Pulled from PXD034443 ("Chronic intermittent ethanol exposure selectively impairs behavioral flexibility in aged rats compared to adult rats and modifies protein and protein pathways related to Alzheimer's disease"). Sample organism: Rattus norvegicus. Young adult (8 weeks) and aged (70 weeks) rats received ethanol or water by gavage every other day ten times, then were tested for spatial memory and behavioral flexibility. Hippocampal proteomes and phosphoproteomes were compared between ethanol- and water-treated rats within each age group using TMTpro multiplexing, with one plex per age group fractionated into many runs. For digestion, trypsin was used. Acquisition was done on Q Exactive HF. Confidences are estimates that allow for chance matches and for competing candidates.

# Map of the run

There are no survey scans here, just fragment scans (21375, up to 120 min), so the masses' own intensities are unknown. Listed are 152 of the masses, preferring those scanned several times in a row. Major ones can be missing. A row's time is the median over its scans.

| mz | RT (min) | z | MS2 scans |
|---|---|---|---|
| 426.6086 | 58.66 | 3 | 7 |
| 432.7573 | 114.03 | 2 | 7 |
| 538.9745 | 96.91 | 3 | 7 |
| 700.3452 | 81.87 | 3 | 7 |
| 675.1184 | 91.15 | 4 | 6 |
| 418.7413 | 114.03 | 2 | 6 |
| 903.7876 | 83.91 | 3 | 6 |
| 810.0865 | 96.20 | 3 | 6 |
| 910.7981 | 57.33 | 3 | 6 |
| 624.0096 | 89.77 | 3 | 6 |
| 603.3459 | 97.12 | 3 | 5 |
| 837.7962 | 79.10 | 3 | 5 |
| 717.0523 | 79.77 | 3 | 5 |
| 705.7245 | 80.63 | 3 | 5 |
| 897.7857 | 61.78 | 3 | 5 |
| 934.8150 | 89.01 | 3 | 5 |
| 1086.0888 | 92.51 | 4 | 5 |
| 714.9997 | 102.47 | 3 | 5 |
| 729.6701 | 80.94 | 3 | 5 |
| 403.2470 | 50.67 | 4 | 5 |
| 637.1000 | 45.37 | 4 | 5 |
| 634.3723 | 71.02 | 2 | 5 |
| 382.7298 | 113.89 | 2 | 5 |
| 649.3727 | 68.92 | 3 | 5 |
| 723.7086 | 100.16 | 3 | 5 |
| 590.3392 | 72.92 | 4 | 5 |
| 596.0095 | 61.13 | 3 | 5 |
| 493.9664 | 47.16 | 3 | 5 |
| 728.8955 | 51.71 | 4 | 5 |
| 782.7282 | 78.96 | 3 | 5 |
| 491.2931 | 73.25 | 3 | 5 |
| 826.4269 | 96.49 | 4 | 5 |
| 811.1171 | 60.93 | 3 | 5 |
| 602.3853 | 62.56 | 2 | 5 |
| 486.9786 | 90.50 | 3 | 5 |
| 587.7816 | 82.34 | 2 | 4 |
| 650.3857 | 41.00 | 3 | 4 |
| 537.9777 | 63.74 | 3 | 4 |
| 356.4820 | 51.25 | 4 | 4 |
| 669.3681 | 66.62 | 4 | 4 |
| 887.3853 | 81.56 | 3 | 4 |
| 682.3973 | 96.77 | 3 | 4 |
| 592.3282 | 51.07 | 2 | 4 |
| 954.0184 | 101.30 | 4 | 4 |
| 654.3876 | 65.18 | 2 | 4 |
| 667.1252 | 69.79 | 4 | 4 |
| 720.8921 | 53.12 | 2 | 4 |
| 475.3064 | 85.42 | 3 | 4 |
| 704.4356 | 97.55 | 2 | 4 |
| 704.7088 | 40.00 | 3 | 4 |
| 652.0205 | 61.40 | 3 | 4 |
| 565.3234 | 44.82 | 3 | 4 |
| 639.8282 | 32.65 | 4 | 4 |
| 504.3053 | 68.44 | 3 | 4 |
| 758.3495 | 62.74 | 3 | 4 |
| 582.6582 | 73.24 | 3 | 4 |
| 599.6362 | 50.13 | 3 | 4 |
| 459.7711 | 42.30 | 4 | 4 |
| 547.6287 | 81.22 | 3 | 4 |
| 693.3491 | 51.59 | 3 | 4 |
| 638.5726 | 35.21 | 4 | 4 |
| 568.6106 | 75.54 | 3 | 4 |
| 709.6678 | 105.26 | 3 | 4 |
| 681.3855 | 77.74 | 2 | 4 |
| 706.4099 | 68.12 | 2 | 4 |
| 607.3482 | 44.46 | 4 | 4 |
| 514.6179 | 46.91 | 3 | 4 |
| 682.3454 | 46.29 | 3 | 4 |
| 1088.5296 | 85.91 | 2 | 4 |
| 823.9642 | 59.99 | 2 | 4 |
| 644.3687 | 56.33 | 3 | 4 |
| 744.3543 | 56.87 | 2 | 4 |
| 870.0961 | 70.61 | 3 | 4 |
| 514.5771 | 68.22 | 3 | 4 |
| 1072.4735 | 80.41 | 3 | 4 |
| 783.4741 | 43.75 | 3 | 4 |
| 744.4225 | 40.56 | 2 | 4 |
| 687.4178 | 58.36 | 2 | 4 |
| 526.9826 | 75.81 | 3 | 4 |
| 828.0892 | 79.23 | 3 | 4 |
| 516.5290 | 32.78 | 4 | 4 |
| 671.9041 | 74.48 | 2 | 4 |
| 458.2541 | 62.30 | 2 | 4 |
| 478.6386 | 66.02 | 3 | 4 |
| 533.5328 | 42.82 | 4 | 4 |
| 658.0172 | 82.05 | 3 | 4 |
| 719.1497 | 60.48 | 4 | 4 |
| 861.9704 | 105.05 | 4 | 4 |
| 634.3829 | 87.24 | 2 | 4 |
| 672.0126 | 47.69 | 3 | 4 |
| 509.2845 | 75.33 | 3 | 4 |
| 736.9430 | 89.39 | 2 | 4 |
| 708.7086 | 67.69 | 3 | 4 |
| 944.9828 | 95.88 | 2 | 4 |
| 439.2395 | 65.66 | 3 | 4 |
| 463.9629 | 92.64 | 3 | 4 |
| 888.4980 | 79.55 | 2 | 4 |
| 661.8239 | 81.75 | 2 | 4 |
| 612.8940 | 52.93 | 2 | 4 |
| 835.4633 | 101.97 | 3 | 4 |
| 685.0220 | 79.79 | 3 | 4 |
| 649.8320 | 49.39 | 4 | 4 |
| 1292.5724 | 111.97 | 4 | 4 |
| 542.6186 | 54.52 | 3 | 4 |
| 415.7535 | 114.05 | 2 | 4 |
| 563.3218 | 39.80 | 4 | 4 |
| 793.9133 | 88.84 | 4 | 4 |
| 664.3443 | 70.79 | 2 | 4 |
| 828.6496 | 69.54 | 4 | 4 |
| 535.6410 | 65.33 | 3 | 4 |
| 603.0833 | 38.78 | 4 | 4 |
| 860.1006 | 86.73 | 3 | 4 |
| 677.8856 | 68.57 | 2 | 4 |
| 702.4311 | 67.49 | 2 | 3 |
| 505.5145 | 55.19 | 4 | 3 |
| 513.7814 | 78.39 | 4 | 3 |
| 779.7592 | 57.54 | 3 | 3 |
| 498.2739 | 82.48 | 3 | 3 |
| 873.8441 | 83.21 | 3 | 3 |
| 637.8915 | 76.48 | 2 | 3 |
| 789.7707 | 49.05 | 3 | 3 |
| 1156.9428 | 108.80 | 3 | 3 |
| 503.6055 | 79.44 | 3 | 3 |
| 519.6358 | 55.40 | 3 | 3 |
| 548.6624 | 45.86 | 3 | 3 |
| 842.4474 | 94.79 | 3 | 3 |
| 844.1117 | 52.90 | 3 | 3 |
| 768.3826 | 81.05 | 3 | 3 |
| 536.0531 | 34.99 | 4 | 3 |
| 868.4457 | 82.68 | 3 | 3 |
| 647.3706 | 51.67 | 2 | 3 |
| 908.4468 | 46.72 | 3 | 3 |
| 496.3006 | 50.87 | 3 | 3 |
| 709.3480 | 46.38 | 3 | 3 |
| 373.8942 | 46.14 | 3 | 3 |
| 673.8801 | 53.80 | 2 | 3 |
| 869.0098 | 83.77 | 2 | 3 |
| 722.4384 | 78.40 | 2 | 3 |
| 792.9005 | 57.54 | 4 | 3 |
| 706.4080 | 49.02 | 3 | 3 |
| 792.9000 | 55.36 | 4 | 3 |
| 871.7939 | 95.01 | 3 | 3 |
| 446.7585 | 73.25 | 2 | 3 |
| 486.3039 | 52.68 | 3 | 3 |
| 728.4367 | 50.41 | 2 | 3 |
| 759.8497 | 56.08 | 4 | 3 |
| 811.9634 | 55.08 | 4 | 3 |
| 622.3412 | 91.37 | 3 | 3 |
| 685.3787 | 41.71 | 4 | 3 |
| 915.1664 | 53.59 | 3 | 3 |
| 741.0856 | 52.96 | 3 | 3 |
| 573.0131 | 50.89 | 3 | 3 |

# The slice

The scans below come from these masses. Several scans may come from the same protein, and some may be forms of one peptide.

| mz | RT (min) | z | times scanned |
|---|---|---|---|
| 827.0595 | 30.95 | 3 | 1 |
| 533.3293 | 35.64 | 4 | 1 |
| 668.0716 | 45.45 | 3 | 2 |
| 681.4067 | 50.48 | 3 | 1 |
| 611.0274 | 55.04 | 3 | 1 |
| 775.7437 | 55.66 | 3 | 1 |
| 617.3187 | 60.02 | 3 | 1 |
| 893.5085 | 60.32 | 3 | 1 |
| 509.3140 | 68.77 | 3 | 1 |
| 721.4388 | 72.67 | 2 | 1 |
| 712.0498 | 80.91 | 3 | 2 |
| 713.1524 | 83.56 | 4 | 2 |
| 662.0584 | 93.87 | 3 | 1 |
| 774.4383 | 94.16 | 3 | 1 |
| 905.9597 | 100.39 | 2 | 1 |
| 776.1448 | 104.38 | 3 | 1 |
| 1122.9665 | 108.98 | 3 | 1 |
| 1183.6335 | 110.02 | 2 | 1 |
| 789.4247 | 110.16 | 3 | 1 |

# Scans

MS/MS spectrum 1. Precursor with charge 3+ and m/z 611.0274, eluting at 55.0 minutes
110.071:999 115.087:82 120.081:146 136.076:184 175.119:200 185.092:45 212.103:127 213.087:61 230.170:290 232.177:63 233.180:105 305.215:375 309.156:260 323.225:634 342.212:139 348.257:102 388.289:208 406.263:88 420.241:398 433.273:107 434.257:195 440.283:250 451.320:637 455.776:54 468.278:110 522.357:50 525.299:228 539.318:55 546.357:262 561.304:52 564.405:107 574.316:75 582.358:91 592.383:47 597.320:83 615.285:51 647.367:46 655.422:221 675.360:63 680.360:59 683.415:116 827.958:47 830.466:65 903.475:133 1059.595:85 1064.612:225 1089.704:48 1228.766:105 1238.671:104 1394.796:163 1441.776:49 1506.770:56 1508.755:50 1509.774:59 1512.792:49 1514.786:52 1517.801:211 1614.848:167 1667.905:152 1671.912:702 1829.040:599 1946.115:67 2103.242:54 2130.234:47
Annotation:
110.071 → immonium H
451.320 → y1
305.215 → intact tag
546.357 → b2
655.422 → a3
342.212 → b3++
683.415 → b3
433.273 → b1
564.405 → y2
455.776 → b5++
561.304 → b7-NH3++
Call: [+304.2071]-QLHLNNNELK[+304.2071] - 0.99

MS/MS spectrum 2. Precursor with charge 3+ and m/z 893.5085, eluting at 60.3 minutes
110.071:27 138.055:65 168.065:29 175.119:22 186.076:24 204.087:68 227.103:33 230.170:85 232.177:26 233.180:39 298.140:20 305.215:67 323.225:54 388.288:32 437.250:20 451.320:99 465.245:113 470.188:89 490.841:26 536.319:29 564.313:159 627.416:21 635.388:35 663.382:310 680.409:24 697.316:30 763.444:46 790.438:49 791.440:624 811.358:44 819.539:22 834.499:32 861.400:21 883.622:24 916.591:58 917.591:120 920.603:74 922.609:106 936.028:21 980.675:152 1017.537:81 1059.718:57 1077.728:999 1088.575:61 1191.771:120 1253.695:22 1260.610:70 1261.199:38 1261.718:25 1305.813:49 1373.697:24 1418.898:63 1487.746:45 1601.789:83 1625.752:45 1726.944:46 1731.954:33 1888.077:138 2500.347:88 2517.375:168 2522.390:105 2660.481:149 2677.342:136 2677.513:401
Annotation:
1077.728 → y4
791.440 → b4
663.382 → b3
564.313 → b2
980.675 → y3
1888.077 → y12
1191.771 → y5
465.245 → b1
451.320 → y1
470.188 → internal PEAGD
1601.789 → b12
1017.537 → b6
1260.610 → b9
305.215 → intact tag
1418.898 → y7
1088.575 → b7
1059.718 → y4-H2O
1305.813 → y6
763.444 → a4
1487.746 → b11
635.388 → a3
227.103 → internal PE
536.319 → a2
490.841 → y3++
883.622 → y2
1373.697 → b10
627.416 → internal PPK[+304.2071]
936.028 → y12-NH3++
298.140 → internal PEA
437.250 → a1
Call: [+304.2071]-C[+57.0215]VVQPEAGDLNNPPK[+304.2071]K[+304.2071] - 0.99

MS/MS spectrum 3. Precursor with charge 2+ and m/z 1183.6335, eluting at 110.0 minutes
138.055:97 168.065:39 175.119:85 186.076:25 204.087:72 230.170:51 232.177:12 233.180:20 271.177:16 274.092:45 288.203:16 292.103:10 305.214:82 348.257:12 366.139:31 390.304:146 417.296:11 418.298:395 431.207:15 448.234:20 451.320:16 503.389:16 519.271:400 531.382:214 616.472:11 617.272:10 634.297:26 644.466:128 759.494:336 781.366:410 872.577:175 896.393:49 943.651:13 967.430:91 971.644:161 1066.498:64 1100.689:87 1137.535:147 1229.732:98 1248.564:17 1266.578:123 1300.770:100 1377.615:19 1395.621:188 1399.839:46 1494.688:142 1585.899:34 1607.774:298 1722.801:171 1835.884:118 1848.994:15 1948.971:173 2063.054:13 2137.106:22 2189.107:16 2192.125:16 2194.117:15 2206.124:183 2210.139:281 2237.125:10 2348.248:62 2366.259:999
Annotation:
2366.259 → p
781.366 → y6
519.271 → y4
418.298 → b1
759.494 → b4
1607.774 → y14
531.382 → b2
1395.621 → y12
872.577 → b5
1948.971 → y17
1722.801 → y15
971.644 → b6
1137.535 → y10
390.304 → a1
1494.688 → y13
644.466 → b3
1266.578 → y11
1835.884 → y16
1300.770 → b9
1229.732 → b8
967.430 → y8
1100.689 → b7
175.119 → y1
305.214 → intact tag
1066.498 → y9
896.393 → y7
1399.839 → b10
1585.899 → b12
634.297 → y5
448.234 → y3
1377.615 → y12-H2O
1248.564 → y11-H2O
503.389 → a2
288.203 → y2
271.177 → y2-NH3
431.207 → y3-NH3
943.651 → a6
616.472 → a3
617.272 → y5-NH3
Call: [+304.2071]-ILLDLVEEAVADFDAC[+57.0215]IR - 0.99

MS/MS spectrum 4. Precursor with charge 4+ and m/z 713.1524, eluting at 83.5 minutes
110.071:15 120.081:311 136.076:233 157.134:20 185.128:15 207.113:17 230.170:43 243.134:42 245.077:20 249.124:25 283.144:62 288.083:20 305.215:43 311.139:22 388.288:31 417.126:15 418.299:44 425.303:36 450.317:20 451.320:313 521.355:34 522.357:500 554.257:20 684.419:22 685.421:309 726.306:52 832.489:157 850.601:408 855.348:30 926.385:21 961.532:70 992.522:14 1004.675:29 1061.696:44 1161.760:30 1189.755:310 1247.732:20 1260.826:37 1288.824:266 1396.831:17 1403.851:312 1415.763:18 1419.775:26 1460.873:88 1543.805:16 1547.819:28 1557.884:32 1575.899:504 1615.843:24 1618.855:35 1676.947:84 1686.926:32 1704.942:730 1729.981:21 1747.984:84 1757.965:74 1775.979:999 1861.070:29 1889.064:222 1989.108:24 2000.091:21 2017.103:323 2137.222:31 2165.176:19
Annotation:
1775.979 → b12
1704.942 → b11
1575.899 → b10
522.357 → y2
850.601 → b2
451.320 → y1
1403.851 → b8
120.081 → immonium F
1189.755 → b6
685.421 → y3
1288.824 → b7
136.076 → immonium Y
1889.064 → b13
832.489 → y4
1460.873 → b9
1676.947 → a11
1747.984 → a12
1757.965 → b12-H2O
961.532 → y5
283.144 → internal FY-CO
1061.696 → b5
418.299 → b1
305.215 → intact tag
243.134 → internal LE
1260.826 → a7
1557.884 → b10-H2O
1686.926 → b11-H2O
1161.760 → a6
1004.675 → b4
1861.070 → a13
311.139 → internal FY
2000.091 → b14-H2O
554.257 → internal PGGQVD
157.134 → internal AL-CO
245.077 → internal DE
288.083 → internal DGD
2165.176 → b15
417.126 → internal DGDE
185.128 → internal AL
Call: [+304.2071]-LK[+304.2071]PGGQVDGDEALEFYAK[+304.2071] - 0.99

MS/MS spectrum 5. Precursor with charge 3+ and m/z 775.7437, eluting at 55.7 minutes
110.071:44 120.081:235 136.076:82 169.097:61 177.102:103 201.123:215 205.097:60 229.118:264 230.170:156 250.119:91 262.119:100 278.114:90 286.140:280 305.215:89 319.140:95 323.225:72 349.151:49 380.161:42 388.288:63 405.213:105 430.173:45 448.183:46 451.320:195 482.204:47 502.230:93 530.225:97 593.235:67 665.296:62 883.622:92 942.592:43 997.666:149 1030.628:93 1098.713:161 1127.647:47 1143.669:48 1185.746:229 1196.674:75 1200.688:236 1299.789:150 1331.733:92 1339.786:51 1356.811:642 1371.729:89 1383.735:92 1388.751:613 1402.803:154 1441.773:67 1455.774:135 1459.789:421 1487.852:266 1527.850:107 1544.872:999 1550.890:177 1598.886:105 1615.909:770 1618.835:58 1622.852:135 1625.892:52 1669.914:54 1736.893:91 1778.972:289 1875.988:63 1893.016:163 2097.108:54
Annotation:
1544.872 → y9
1615.909 → y10
1356.811 → y7
1778.972 → y11
286.140 → b3
1487.852 → y8
229.118 → b2
120.081 → immonium F
1185.746 → y5
201.123 → a2
451.320 → y1
1893.016 → y12
1098.713 → y4
1299.789 → y6
997.666 → y3
1527.850 → y9-NH3
1598.886 → y10-NH3
177.102 → internal GF-CO
262.119 → internal FN
530.225 → b5-NH3
319.140 → internal GFN
883.622 → y2
250.119 → internal NY-CO
278.114 → internal NY
305.215 → intact tag
136.076 → immonium Y
1875.988 → y12-NH3
205.097 → internal GF
2097.108 → y14
1339.786 → y7-NH3
349.151 → internal NYA
482.204 → internal GFNY
448.183 → internal EGFN
Call: VEGFNYAGMGNSTNK[+304.2071]K[+304.2071] - 0.99

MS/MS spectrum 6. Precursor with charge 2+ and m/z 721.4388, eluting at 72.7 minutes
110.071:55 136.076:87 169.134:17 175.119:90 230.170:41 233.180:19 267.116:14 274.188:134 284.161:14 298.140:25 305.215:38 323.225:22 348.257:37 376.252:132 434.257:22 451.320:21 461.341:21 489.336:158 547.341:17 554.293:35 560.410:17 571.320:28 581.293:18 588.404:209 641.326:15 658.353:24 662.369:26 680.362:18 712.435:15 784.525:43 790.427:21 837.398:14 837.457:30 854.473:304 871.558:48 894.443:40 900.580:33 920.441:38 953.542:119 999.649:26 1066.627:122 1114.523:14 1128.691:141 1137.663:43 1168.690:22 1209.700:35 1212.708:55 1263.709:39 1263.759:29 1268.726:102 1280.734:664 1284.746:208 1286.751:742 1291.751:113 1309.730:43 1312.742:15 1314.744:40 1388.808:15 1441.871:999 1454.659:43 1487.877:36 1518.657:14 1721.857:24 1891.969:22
Annotation:
1441.871 → p
854.473 → y8
588.404 → b3
489.336 → b2
274.188 → y2
376.252 → b1
1066.627 → y10
953.542 → y9
175.119 → y1
871.558 → b6
784.525 → b5
305.215 → intact tag
348.257 → a1
554.293 → y5-NH3
571.320 → y5
298.140 → internal PAE
658.353 → y6
1168.690 → b9
461.341 → a2
581.293 → internal PVSPAE
560.410 → a3
712.435 → p-H2O++
641.326 → y6-NH3
284.161 → internal PVS
Call: [+304.2071]-AIVPVSPAEVR - 0.99

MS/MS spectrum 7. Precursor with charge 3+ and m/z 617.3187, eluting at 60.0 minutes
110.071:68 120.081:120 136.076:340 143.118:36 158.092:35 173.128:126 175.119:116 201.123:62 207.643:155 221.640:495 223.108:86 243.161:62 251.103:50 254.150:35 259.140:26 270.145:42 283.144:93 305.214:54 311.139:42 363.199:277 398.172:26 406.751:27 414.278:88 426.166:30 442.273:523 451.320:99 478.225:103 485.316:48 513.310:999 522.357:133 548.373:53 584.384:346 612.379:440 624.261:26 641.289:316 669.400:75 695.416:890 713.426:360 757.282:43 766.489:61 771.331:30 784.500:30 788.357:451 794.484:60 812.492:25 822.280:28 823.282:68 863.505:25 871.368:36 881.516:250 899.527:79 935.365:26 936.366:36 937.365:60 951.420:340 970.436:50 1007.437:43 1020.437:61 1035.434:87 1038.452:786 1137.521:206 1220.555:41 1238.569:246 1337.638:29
Annotation:
513.310 → b2
695.416 → b4-H2O
1038.452 → y8
442.273 → b1
221.640 → b1++
788.357 → y6
612.379 → b3
713.426 → b4
584.384 → a3
136.076 → immonium Y
951.420 → y7
641.289 → y5
363.199 → y3
881.516 → b6-H2O
1238.569 → y10
1137.521 → y9
173.128 → internal VT-CO
120.081 → immonium F
175.119 → y1
478.225 → y4
283.144 → internal YF-CO
414.278 → a1
223.108 → internal SY-CO
899.527 → b6
110.071 → immonium H
201.123 → internal VT
1020.437 → y8-H2O
794.484 → b5-H2O
305.214 → intact tag
251.103 → internal SY
485.316 → a2
311.139 → internal YF
1220.555 → y10-H2O
158.092 → y1-NH3
426.166 → internal FYD
771.331 → y6-NH3
784.500 → a5
1337.638 → y11
406.751 → b5++
259.140 → y2-NH3
398.172 → internal SYF
624.261 → y5-NH3
812.492 → b5
Call: [+304.2071]-HAVTVSYFYDSTR - 0.99

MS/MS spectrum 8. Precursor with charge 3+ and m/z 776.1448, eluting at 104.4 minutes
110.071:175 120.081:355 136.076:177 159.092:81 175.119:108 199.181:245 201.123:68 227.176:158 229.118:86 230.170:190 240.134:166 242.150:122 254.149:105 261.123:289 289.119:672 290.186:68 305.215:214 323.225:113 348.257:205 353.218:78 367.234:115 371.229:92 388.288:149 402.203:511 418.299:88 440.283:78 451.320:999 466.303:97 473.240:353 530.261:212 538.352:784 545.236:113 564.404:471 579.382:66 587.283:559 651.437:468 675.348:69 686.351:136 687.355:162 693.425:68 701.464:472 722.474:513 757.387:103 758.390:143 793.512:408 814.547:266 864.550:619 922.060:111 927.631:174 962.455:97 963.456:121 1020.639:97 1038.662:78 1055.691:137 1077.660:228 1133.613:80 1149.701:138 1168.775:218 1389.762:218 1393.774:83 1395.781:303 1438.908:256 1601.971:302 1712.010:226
Annotation:
451.320 → y1
701.464 → y3
564.404 → y2
1601.971 → y11
814.547 → y4
1438.908 → y10
199.181 → a2
1168.775 → y7
305.215 → intact tag
136.076 → immonium Y
110.071 → immonium H
927.631 → y5
227.176 → b2
1055.691 → y6
367.234 → b4-H2O
922.060 → y13++
466.303 → b5-H2O
371.229 → internal LGTV
1038.662 → y6-NH3
579.382 → b6-H2O
Call: LLGTVIQYGNVIQLLHLK[+304.2071] - 0.99

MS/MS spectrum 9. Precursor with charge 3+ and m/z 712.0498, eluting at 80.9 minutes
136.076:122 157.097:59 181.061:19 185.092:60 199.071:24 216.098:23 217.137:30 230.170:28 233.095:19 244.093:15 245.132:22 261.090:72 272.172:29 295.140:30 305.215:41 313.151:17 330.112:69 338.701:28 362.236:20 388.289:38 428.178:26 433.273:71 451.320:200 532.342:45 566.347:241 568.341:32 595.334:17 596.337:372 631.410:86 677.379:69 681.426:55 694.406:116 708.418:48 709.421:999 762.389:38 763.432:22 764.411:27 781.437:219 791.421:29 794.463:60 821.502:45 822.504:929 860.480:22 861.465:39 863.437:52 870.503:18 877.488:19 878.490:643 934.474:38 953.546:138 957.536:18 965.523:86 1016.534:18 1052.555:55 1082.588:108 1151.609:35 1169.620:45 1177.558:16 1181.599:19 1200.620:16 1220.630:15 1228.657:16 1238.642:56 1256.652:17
Annotation:
709.421 → b4
822.504 → b5
878.490 → y5
596.337 → b3
566.347 → y2
781.437 → y4
451.320 → y1
953.546 → b6
136.076 → immonium Y
694.406 → y3
1082.588 → b7
965.523 → y6
261.090 → internal ME
433.273 → b2
677.379 → y3-NH3
185.092 → internal SP
157.097 → internal SP-CO
1238.642 → b9-H2O
681.426 → a4
1052.555 → y7
1169.620 → b8
305.215 → intact tag
861.465 → y5-NH3
1151.609 → b8-H2O
568.341 → a3
295.140 → internal PSQ-H2O
217.137 → internal LM-CO
338.701 → y3-H2O++
764.411 → y4-NH3
428.178 → internal PSQD
216.098 → internal SQ
763.432 → y4-H2O
860.480 → y5-H2O
245.132 → internal LM
362.236 → b1
233.095 → internal ME-CO
1181.599 → y8
1256.652 → b9
313.151 → internal PSQ
1228.657 → a9
244.093 → internal QD
Call: [+304.2071]-GAYLLMESSPSQDK[+304.2071] - 0.99

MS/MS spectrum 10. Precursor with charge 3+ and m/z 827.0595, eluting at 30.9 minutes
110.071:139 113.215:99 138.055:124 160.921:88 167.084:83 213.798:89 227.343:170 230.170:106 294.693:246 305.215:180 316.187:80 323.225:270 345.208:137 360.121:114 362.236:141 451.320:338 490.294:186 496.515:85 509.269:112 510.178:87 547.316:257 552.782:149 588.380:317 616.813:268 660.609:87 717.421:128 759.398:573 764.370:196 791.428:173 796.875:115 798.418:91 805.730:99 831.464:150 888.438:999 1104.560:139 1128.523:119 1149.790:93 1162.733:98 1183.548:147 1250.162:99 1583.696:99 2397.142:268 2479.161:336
Annotation:
888.438 → b6
759.398 → b5
451.320 → y1
2479.161 → p
588.380 → y2
616.813 → y9++
547.316 → b3
294.693 → y2++
490.294 → b2
305.215 → intact tag
831.464 → y4
552.782 → y7++
1183.548 → b9-CH4SO
362.236 → b1
1104.560 → y7
110.071 → immonium H
717.421 → y3
360.121 → internal PM[+15.9949]D
509.269 → y6++
805.730 → p-CH4SO+++
Call: [+304.2071]-GQGPDEPM[+15.9949]DGASGENEHK[+304.2071] - 0.99

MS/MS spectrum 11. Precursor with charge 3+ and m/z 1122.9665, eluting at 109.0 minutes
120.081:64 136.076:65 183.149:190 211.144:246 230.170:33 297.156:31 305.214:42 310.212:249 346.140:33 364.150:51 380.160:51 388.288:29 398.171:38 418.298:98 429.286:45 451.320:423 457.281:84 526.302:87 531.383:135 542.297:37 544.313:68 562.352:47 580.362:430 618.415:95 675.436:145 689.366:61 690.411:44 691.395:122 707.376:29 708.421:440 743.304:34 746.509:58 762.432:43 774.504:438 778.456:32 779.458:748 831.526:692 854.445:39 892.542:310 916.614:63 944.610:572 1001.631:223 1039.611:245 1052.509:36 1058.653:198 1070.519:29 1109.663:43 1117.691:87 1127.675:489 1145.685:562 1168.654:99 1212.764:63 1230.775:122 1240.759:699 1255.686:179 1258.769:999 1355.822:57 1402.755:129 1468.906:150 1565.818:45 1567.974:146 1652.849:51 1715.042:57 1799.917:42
Annotation:
1258.769 → b11
779.458 → y4
1240.759 → b11-H2O
831.526 → b6
944.610 → b7
1145.685 → b10
1127.675 → b10-H2O
708.421 → y3
774.504 → b5
580.362 → y2
451.320 → y1
892.542 → y5
310.212 → internal PIV
211.144 → internal IP
1039.611 → y6
1001.631 → b8
1058.653 → b9
183.149 → internal IP-CO
1255.686 → y8
1468.906 → b13
1567.974 → b14
675.436 → b4
531.383 → b2
1402.755 → y9
691.395 → y3-NH3
1230.775 → a11
1168.654 → y7
418.298 → b1
618.415 → b3
1117.691 → a10
457.281 → internal PIVF
544.313 → internal PIVFS
136.076 → immonium Y
120.081 → immonium F
916.614 → a7
746.509 → a5
1715.042 → b15
1355.822 → b12
364.150 → internal FSE
380.160 → internal FSY-H2O
1652.849 → y11
562.352 → y2-H2O
1565.818 → y10
690.411 → y3-H2O
762.432 → y4-NH3
1799.917 → y12
305.214 → intact tag
398.171 → internal FSY
346.140 → internal FSE-H2O
707.376 → internal PIVFSY
Call: [+304.2071]-LLSGVGIGGSIPIVFSYFSEFLAQEK[+304.2071] - 0.99

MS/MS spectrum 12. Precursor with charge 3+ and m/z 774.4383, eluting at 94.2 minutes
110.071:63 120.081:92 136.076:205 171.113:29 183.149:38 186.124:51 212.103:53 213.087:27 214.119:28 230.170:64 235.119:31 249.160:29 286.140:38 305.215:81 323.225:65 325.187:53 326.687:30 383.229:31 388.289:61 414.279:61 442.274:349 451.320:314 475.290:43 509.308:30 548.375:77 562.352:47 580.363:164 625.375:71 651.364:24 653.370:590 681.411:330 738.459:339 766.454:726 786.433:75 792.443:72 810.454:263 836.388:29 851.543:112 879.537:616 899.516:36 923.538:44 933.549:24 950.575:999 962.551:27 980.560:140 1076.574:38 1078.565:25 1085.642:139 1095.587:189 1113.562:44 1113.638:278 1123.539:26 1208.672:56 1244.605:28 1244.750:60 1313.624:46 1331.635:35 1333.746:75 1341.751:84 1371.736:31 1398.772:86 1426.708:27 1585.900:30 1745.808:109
Annotation:
950.575 → b6
766.454 → b4
879.537 → b5
653.370 → b3
442.274 → b1
738.459 → a4
681.411 → y3
451.320 → y1
1113.638 → b7
810.454 → y4
136.076 → immonium Y
1095.587 → y7
580.363 → y2
980.560 → y6
1085.642 → a7
851.543 → a5
1398.772 → b10
1341.751 → b9
305.215 → intact tag
792.443 → y4-H2O
625.375 → a3
110.071 → immonium H
414.279 → a1
1208.672 → y8
325.187 → internal PNI
212.103 → internal PN
562.352 → y2-H2O
923.538 → y5
286.140 → internal IDG
1371.736 → y9
509.308 → internal PNILA
171.113 → internal GL
962.551 → y6-H2O
1078.565 → y7-NH3
933.549 → b6-NH3
Call: [+304.2071]-HPNILAYIDGLETEK[+304.2071] - 0.99

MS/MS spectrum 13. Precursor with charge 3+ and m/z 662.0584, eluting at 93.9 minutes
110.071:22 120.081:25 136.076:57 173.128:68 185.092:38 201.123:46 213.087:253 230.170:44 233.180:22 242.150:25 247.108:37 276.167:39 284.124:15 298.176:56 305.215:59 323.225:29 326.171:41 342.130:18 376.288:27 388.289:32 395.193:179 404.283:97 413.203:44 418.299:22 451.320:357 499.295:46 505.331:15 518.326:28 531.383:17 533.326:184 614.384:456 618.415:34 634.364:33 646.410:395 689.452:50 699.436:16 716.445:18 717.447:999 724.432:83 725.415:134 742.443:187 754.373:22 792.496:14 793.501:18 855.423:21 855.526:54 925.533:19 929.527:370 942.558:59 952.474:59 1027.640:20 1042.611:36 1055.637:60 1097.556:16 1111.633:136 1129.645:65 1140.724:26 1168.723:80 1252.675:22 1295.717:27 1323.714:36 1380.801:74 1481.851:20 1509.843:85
Annotation:
717.447 → b4
614.384 → y2
646.410 → b3
929.527 → b6
451.320 → y1
213.087 → internal PD
742.443 → y3
533.326 → b2
1111.633 → b8-H2O
725.415 → y3-NH3
404.283 → b1
724.432 → y3-H2O
173.128 → internal IS-CO
1129.645 → b8
1055.637 → y6
942.558 → y5
305.215 → intact tag
136.076 → immonium Y
855.526 → y4
689.452 → a4
201.123 → internal IS
413.203 → internal PDIS
326.171 → internal PDI
185.092 → internal PD-CO
1042.611 → b7
618.415 → a3
634.364 → y8++
376.288 → a1
242.150 → internal LQ
925.533 → y5-NH3
699.436 → b4-H2O
505.331 → a2
284.124 → internal APD
Call: [+304.2071]-VELAPDISLQYK[+304.2071] - 0.99

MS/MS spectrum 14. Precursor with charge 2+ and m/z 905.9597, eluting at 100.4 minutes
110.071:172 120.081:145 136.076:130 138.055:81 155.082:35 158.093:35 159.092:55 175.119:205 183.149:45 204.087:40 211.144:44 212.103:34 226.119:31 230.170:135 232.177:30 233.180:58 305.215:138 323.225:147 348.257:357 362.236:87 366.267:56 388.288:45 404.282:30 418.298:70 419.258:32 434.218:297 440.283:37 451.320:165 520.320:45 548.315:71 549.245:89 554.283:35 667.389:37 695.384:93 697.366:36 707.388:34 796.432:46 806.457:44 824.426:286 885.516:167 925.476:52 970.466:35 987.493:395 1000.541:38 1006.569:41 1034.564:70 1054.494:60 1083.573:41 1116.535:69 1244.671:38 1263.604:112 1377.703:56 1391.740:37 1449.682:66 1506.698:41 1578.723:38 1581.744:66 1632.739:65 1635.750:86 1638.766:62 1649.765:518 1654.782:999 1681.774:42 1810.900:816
Annotation:
987.493 → y8
434.218 → y3
824.426 → b4
175.119 → y1
120.081 → immonium F
305.215 → intact tag
1263.604 → y10
695.384 → b3
549.245 → y4
362.236 → b1
548.315 → b2
1034.564 → b6
1116.535 → y9
1449.682 → y11
1377.703 → b9
159.092 → immonium W
796.432 → a4
520.320 → a2
1006.569 → a6
1244.671 → b8-H2O
667.389 → a3
554.283 → internal PLVED
158.093 → y1-NH3
970.466 → y8-NH3
Call: [+304.2071]-GWFEPLVEDMQR - 0.99

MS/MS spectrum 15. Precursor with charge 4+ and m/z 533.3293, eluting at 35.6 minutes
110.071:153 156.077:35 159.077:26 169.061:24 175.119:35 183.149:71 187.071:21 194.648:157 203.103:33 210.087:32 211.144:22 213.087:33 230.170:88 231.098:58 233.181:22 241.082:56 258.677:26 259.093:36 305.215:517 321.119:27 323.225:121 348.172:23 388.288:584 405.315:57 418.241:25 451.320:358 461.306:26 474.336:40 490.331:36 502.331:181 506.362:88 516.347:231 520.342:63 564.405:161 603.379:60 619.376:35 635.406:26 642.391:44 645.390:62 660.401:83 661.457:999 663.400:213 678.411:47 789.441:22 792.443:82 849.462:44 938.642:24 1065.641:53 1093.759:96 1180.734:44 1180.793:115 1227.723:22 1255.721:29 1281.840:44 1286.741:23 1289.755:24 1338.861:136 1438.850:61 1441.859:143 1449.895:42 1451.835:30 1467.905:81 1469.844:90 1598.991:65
Annotation:
661.457 → y3
305.215 → intact tag
451.320 → y1
516.347 → b2-H2O
663.400 → b3
502.331 → internal SK[+304.2071]-H2O
564.405 → y2
1441.859 → a8
1338.861 → y7
1180.793 → y5
1093.759 → y4
1469.844 → b8
506.362 → a2
792.443 → b4
1467.905 → y8
183.149 → internal PL-CO
520.342 → internal SK[+304.2071]
645.390 → b3-H2O
231.098 → internal TE
405.315 → a1
241.082 → internal EE-H2O
678.411 → internal GTSK[+304.2071]
1281.840 → y6
849.462 → b5
1449.895 → y8-H2O
259.093 → internal EE
213.087 → internal TE-H2O
203.103 → internal TE-CO
1451.835 → b8-H2O
159.077 → internal GT
635.406 → a3
258.677 → b2-H2O++
169.061 → internal EG-H2O
211.144 → internal PL
187.071 → internal EG
Call: [+304.2071]-KTEEGTSK[+304.2071]PLK[+304.2071] - 0.90; alternatively K[+304.2071]TEEGTSK[+304.2071]PLK[+304.2071] - 0.05

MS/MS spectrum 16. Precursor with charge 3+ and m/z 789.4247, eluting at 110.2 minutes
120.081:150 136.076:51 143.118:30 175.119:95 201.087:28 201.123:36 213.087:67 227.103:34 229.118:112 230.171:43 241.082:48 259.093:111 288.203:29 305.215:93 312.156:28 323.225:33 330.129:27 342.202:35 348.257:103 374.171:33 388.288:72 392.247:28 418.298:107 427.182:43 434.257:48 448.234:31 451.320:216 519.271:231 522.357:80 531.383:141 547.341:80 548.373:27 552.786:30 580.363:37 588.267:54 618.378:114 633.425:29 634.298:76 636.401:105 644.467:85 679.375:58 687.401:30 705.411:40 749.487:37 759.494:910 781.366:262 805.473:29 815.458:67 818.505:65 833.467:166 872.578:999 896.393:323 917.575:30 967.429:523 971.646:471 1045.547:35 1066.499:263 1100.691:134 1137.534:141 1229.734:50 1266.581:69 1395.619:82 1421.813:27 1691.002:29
The same neutral mass as scan 3, in a different charge state and at about the same time. Shared peaks include that scan's y5, y6, y7, y8, y9, y10, y11 and y12.
Annotation:
872.578 → b5
759.494 → b4
967.429 → y8
971.646 → b6
896.393 → y7
1066.499 → y9
781.366 → y6
519.271 → y4
120.081 → immonium F
1137.534 → y10
531.383 → b2
1100.691 → b7
229.118 → internal LD
259.093 → internal EE
418.298 → b1
175.119 → y1
305.215 → intact tag
644.467 → b3
1395.619 → y12
634.298 → y5
1266.581 → y11
1229.734 → b8
241.082 → internal EE-H2O
201.123 → internal LD-CO
342.202 → internal LLD
448.234 → y3
288.203 → y2
201.087 → internal EA
330.129 → internal EEA
Call: [+304.2071]-ILLDLVEEAVADFDAC[+57.0215]IR - 0.99

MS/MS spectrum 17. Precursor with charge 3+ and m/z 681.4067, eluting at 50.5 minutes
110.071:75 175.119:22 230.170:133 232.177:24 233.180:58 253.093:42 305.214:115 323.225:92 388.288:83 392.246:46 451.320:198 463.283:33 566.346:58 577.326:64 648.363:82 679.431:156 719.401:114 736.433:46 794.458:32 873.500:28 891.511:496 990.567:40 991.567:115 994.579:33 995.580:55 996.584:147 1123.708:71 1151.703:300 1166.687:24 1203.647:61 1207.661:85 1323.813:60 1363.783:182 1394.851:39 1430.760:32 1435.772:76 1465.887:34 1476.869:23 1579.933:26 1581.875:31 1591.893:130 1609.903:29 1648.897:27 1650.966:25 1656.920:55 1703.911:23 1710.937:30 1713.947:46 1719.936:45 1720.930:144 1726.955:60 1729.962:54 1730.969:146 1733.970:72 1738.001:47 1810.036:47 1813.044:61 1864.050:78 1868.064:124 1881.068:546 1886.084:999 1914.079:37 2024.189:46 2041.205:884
Annotation:
891.511 → y5
1151.703 → b6
451.320 → y1
1363.783 → b8
679.431 → y3
1591.893 → b10
305.214 → intact tag
719.401 → b5
648.363 → b4
1123.708 → a6
577.326 → b3
1323.813 → y6
566.346 → y2
392.246 → b1
1394.851 → y7
1465.887 → y8
463.283 → b2
794.458 → y4
873.500 → y5-H2O
1579.933 → y9
1650.966 → y10
1476.869 → b9
Call: [+304.2071]-SANAAK[+304.2071]PDLDK[+304.2071] - 0.99

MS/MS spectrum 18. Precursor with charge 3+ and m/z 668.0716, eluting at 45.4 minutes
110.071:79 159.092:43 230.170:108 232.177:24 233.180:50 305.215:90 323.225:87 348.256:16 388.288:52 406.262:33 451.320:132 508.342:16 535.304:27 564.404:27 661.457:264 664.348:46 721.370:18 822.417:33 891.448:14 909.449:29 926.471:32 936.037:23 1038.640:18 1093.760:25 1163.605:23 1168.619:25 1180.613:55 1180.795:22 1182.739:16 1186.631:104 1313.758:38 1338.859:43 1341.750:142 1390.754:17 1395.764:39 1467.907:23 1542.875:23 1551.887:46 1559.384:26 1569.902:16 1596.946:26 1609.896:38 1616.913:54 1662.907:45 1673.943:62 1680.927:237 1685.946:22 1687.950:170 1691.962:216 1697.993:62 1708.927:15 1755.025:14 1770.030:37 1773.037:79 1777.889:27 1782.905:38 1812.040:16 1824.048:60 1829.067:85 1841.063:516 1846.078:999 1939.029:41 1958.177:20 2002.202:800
Against scan 15, this peptide measures about 128.10 Da lighter. The peaks in common include scan 15's y1, y2, y3, y4, y5, y7 and y8. Shifted by that mass: that scan's b3 to 535.304 (b2 here), b4 to 664.348 (b3 here), b5 to 721.370 (b4 here), b8 to 1341.750 (b7 here).
Annotation:
2002.202 → p
661.457 → y3
1341.750 → b7
451.320 → y1
305.215 → intact tag
664.348 → b3
1551.887 → b9
1338.859 → y7
1313.758 → a7
822.417 → b5
406.262 → b1
909.449 → b6
535.304 → b2
564.404 → y2
1596.946 → y9
1093.760 → y4
1467.907 → y8
1180.795 → y5
721.370 → b4
Call: [+304.2071]-TEEGTSK[+304.2071]PLK[+304.2071] - 0.99

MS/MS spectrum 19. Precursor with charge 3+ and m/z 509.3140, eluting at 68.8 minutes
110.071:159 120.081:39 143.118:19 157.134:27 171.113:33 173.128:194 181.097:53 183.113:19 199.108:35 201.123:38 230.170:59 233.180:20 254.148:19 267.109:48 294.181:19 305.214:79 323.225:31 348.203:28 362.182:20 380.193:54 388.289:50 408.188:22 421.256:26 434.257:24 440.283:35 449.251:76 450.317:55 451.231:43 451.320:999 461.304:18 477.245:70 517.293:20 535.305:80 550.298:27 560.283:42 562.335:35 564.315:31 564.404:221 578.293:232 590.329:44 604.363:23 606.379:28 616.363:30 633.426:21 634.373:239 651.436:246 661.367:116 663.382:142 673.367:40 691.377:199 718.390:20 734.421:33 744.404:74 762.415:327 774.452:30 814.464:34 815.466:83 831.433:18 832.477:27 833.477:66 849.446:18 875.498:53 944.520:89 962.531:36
Annotation:
451.320 → y1
762.415 → b7
651.436 → y3
578.293 → b5
564.404 → y2
691.377 → b6
173.128 → internal LS-CO
110.071 → immonium H
663.382 → a6
661.367 → internal PLHEIA
944.520 → b9-H2O
305.214 → intact tag
449.251 → b4
744.404 → b7-H2O
477.245 → internal PLHE
380.193 → internal LHE
875.498 → b8
181.097 → b2-H2O
267.109 → internal HE
590.329 → internal PLHEI
451.231 → internal HEIA
560.283 → b5-H2O
673.367 → b6-H2O
201.123 → internal LS
962.531 → b9
199.108 → b2
734.421 → a7
171.113 → a2
348.203 → internal PLH
550.298 → a5
421.256 → a4
633.426 → y3-H2O
362.182 → internal LHE-H2O
183.113 → internal LS-H2O
294.181 → b3-H2O
Call: TPLHEIALSIK[+304.2071] - 0.99

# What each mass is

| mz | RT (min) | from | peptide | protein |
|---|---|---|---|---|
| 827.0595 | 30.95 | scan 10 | [+304.2071]-GQGPDEPM[+15.9949]DGASGENEHK[+304.2071] | Itpr1 |
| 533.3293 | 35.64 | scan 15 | [+304.2071]-KTEEGTSK[+304.2071]PLK[+304.2071] (site uncertain) | Itpr1 |
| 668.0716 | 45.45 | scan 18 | [+304.2071]-TEEGTSK[+304.2071]PLK[+304.2071] | Itpr1 |
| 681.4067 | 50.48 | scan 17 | [+304.2071]-SANAAK[+304.2071]PDLDK[+304.2071] | Tomm70 |
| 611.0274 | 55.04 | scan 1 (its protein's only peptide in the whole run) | [+304.2071]-QLHLNNNELK[+304.2071] | Slitrk4 (rests on one peptide) |
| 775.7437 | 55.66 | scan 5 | VEGFNYAGMGNSTNK[+304.2071]K[+304.2071] | Dhx9 |
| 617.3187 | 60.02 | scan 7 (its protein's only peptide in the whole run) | [+304.2071]-HAVTVSYFYDSTR | Homer1 (rests on one peptide) |
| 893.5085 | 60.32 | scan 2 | [+304.2071]-C[+57.0215]VVQPEAGDLNNPPK[+304.2071]K[+304.2071] | Itpr1 |
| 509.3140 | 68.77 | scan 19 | TPLHEIALSIK[+304.2071] | Dhx9 |
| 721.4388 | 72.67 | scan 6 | [+304.2071]-AIVPVSPAEVR | Itpr1 |
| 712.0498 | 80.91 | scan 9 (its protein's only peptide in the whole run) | [+304.2071]-GAYLLMESSPSQDK[+304.2071] | Mgll (rests on one peptide) |
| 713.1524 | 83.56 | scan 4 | [+304.2071]-LK[+304.2071]PGGQVDGDEALEFYAK[+304.2071] | Itpr1 |
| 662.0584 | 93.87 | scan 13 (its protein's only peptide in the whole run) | [+304.2071]-VELAPDISLQYK[+304.2071] | Sytl5 (rests on one peptide) |
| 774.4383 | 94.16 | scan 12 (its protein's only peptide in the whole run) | [+304.2071]-HPNILAYIDGLETEK[+304.2071] | Scyl1 (rests on one peptide) |
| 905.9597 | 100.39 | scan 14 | [+304.2071]-GWFEPLVEDMQR | Apoe |
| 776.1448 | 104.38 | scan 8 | LLGTVIQYGNVIQLLHLK[+304.2071] | Itpr1 |
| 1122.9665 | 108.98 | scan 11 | [+304.2071]-LLSGVGIGGSIPIVFSYFSEFLAQEK[+304.2071] | Sv2a |
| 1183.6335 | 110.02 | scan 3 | [+304.2071]-ILLDLVEEAVADFDAC[+57.0215]IR | Tomm70 |
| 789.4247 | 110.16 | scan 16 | [+304.2071]-ILLDLVEEAVADFDAC[+57.0215]IR | Tomm70 |

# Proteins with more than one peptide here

- Scans 2, 4, 6, 8, 10, 15 and 18: 7 peptides of Inositol 1,4,5-trisphosphate-gated calcium channel ITPR1 (Itpr1, P29994). These scans cover residues 37-52, 110-127, 431-441, 1136-1164 and 2174-2191 of its 2750 residues.
- Scans 3, 16 and 17: 2 peptides of Mitochondrial import receptor subunit TOM70 (Tomm70, Q75Q39). These scans cover residues 346-356 and 414-431 of its 610 residues.
- Scans 5 and 19: 2 peptides of ATP-dependent RNA helicase A (Dhx9, A0A8I6ABZ7). These scans cover residues 40-55 and 799-809 of its 1392 residues.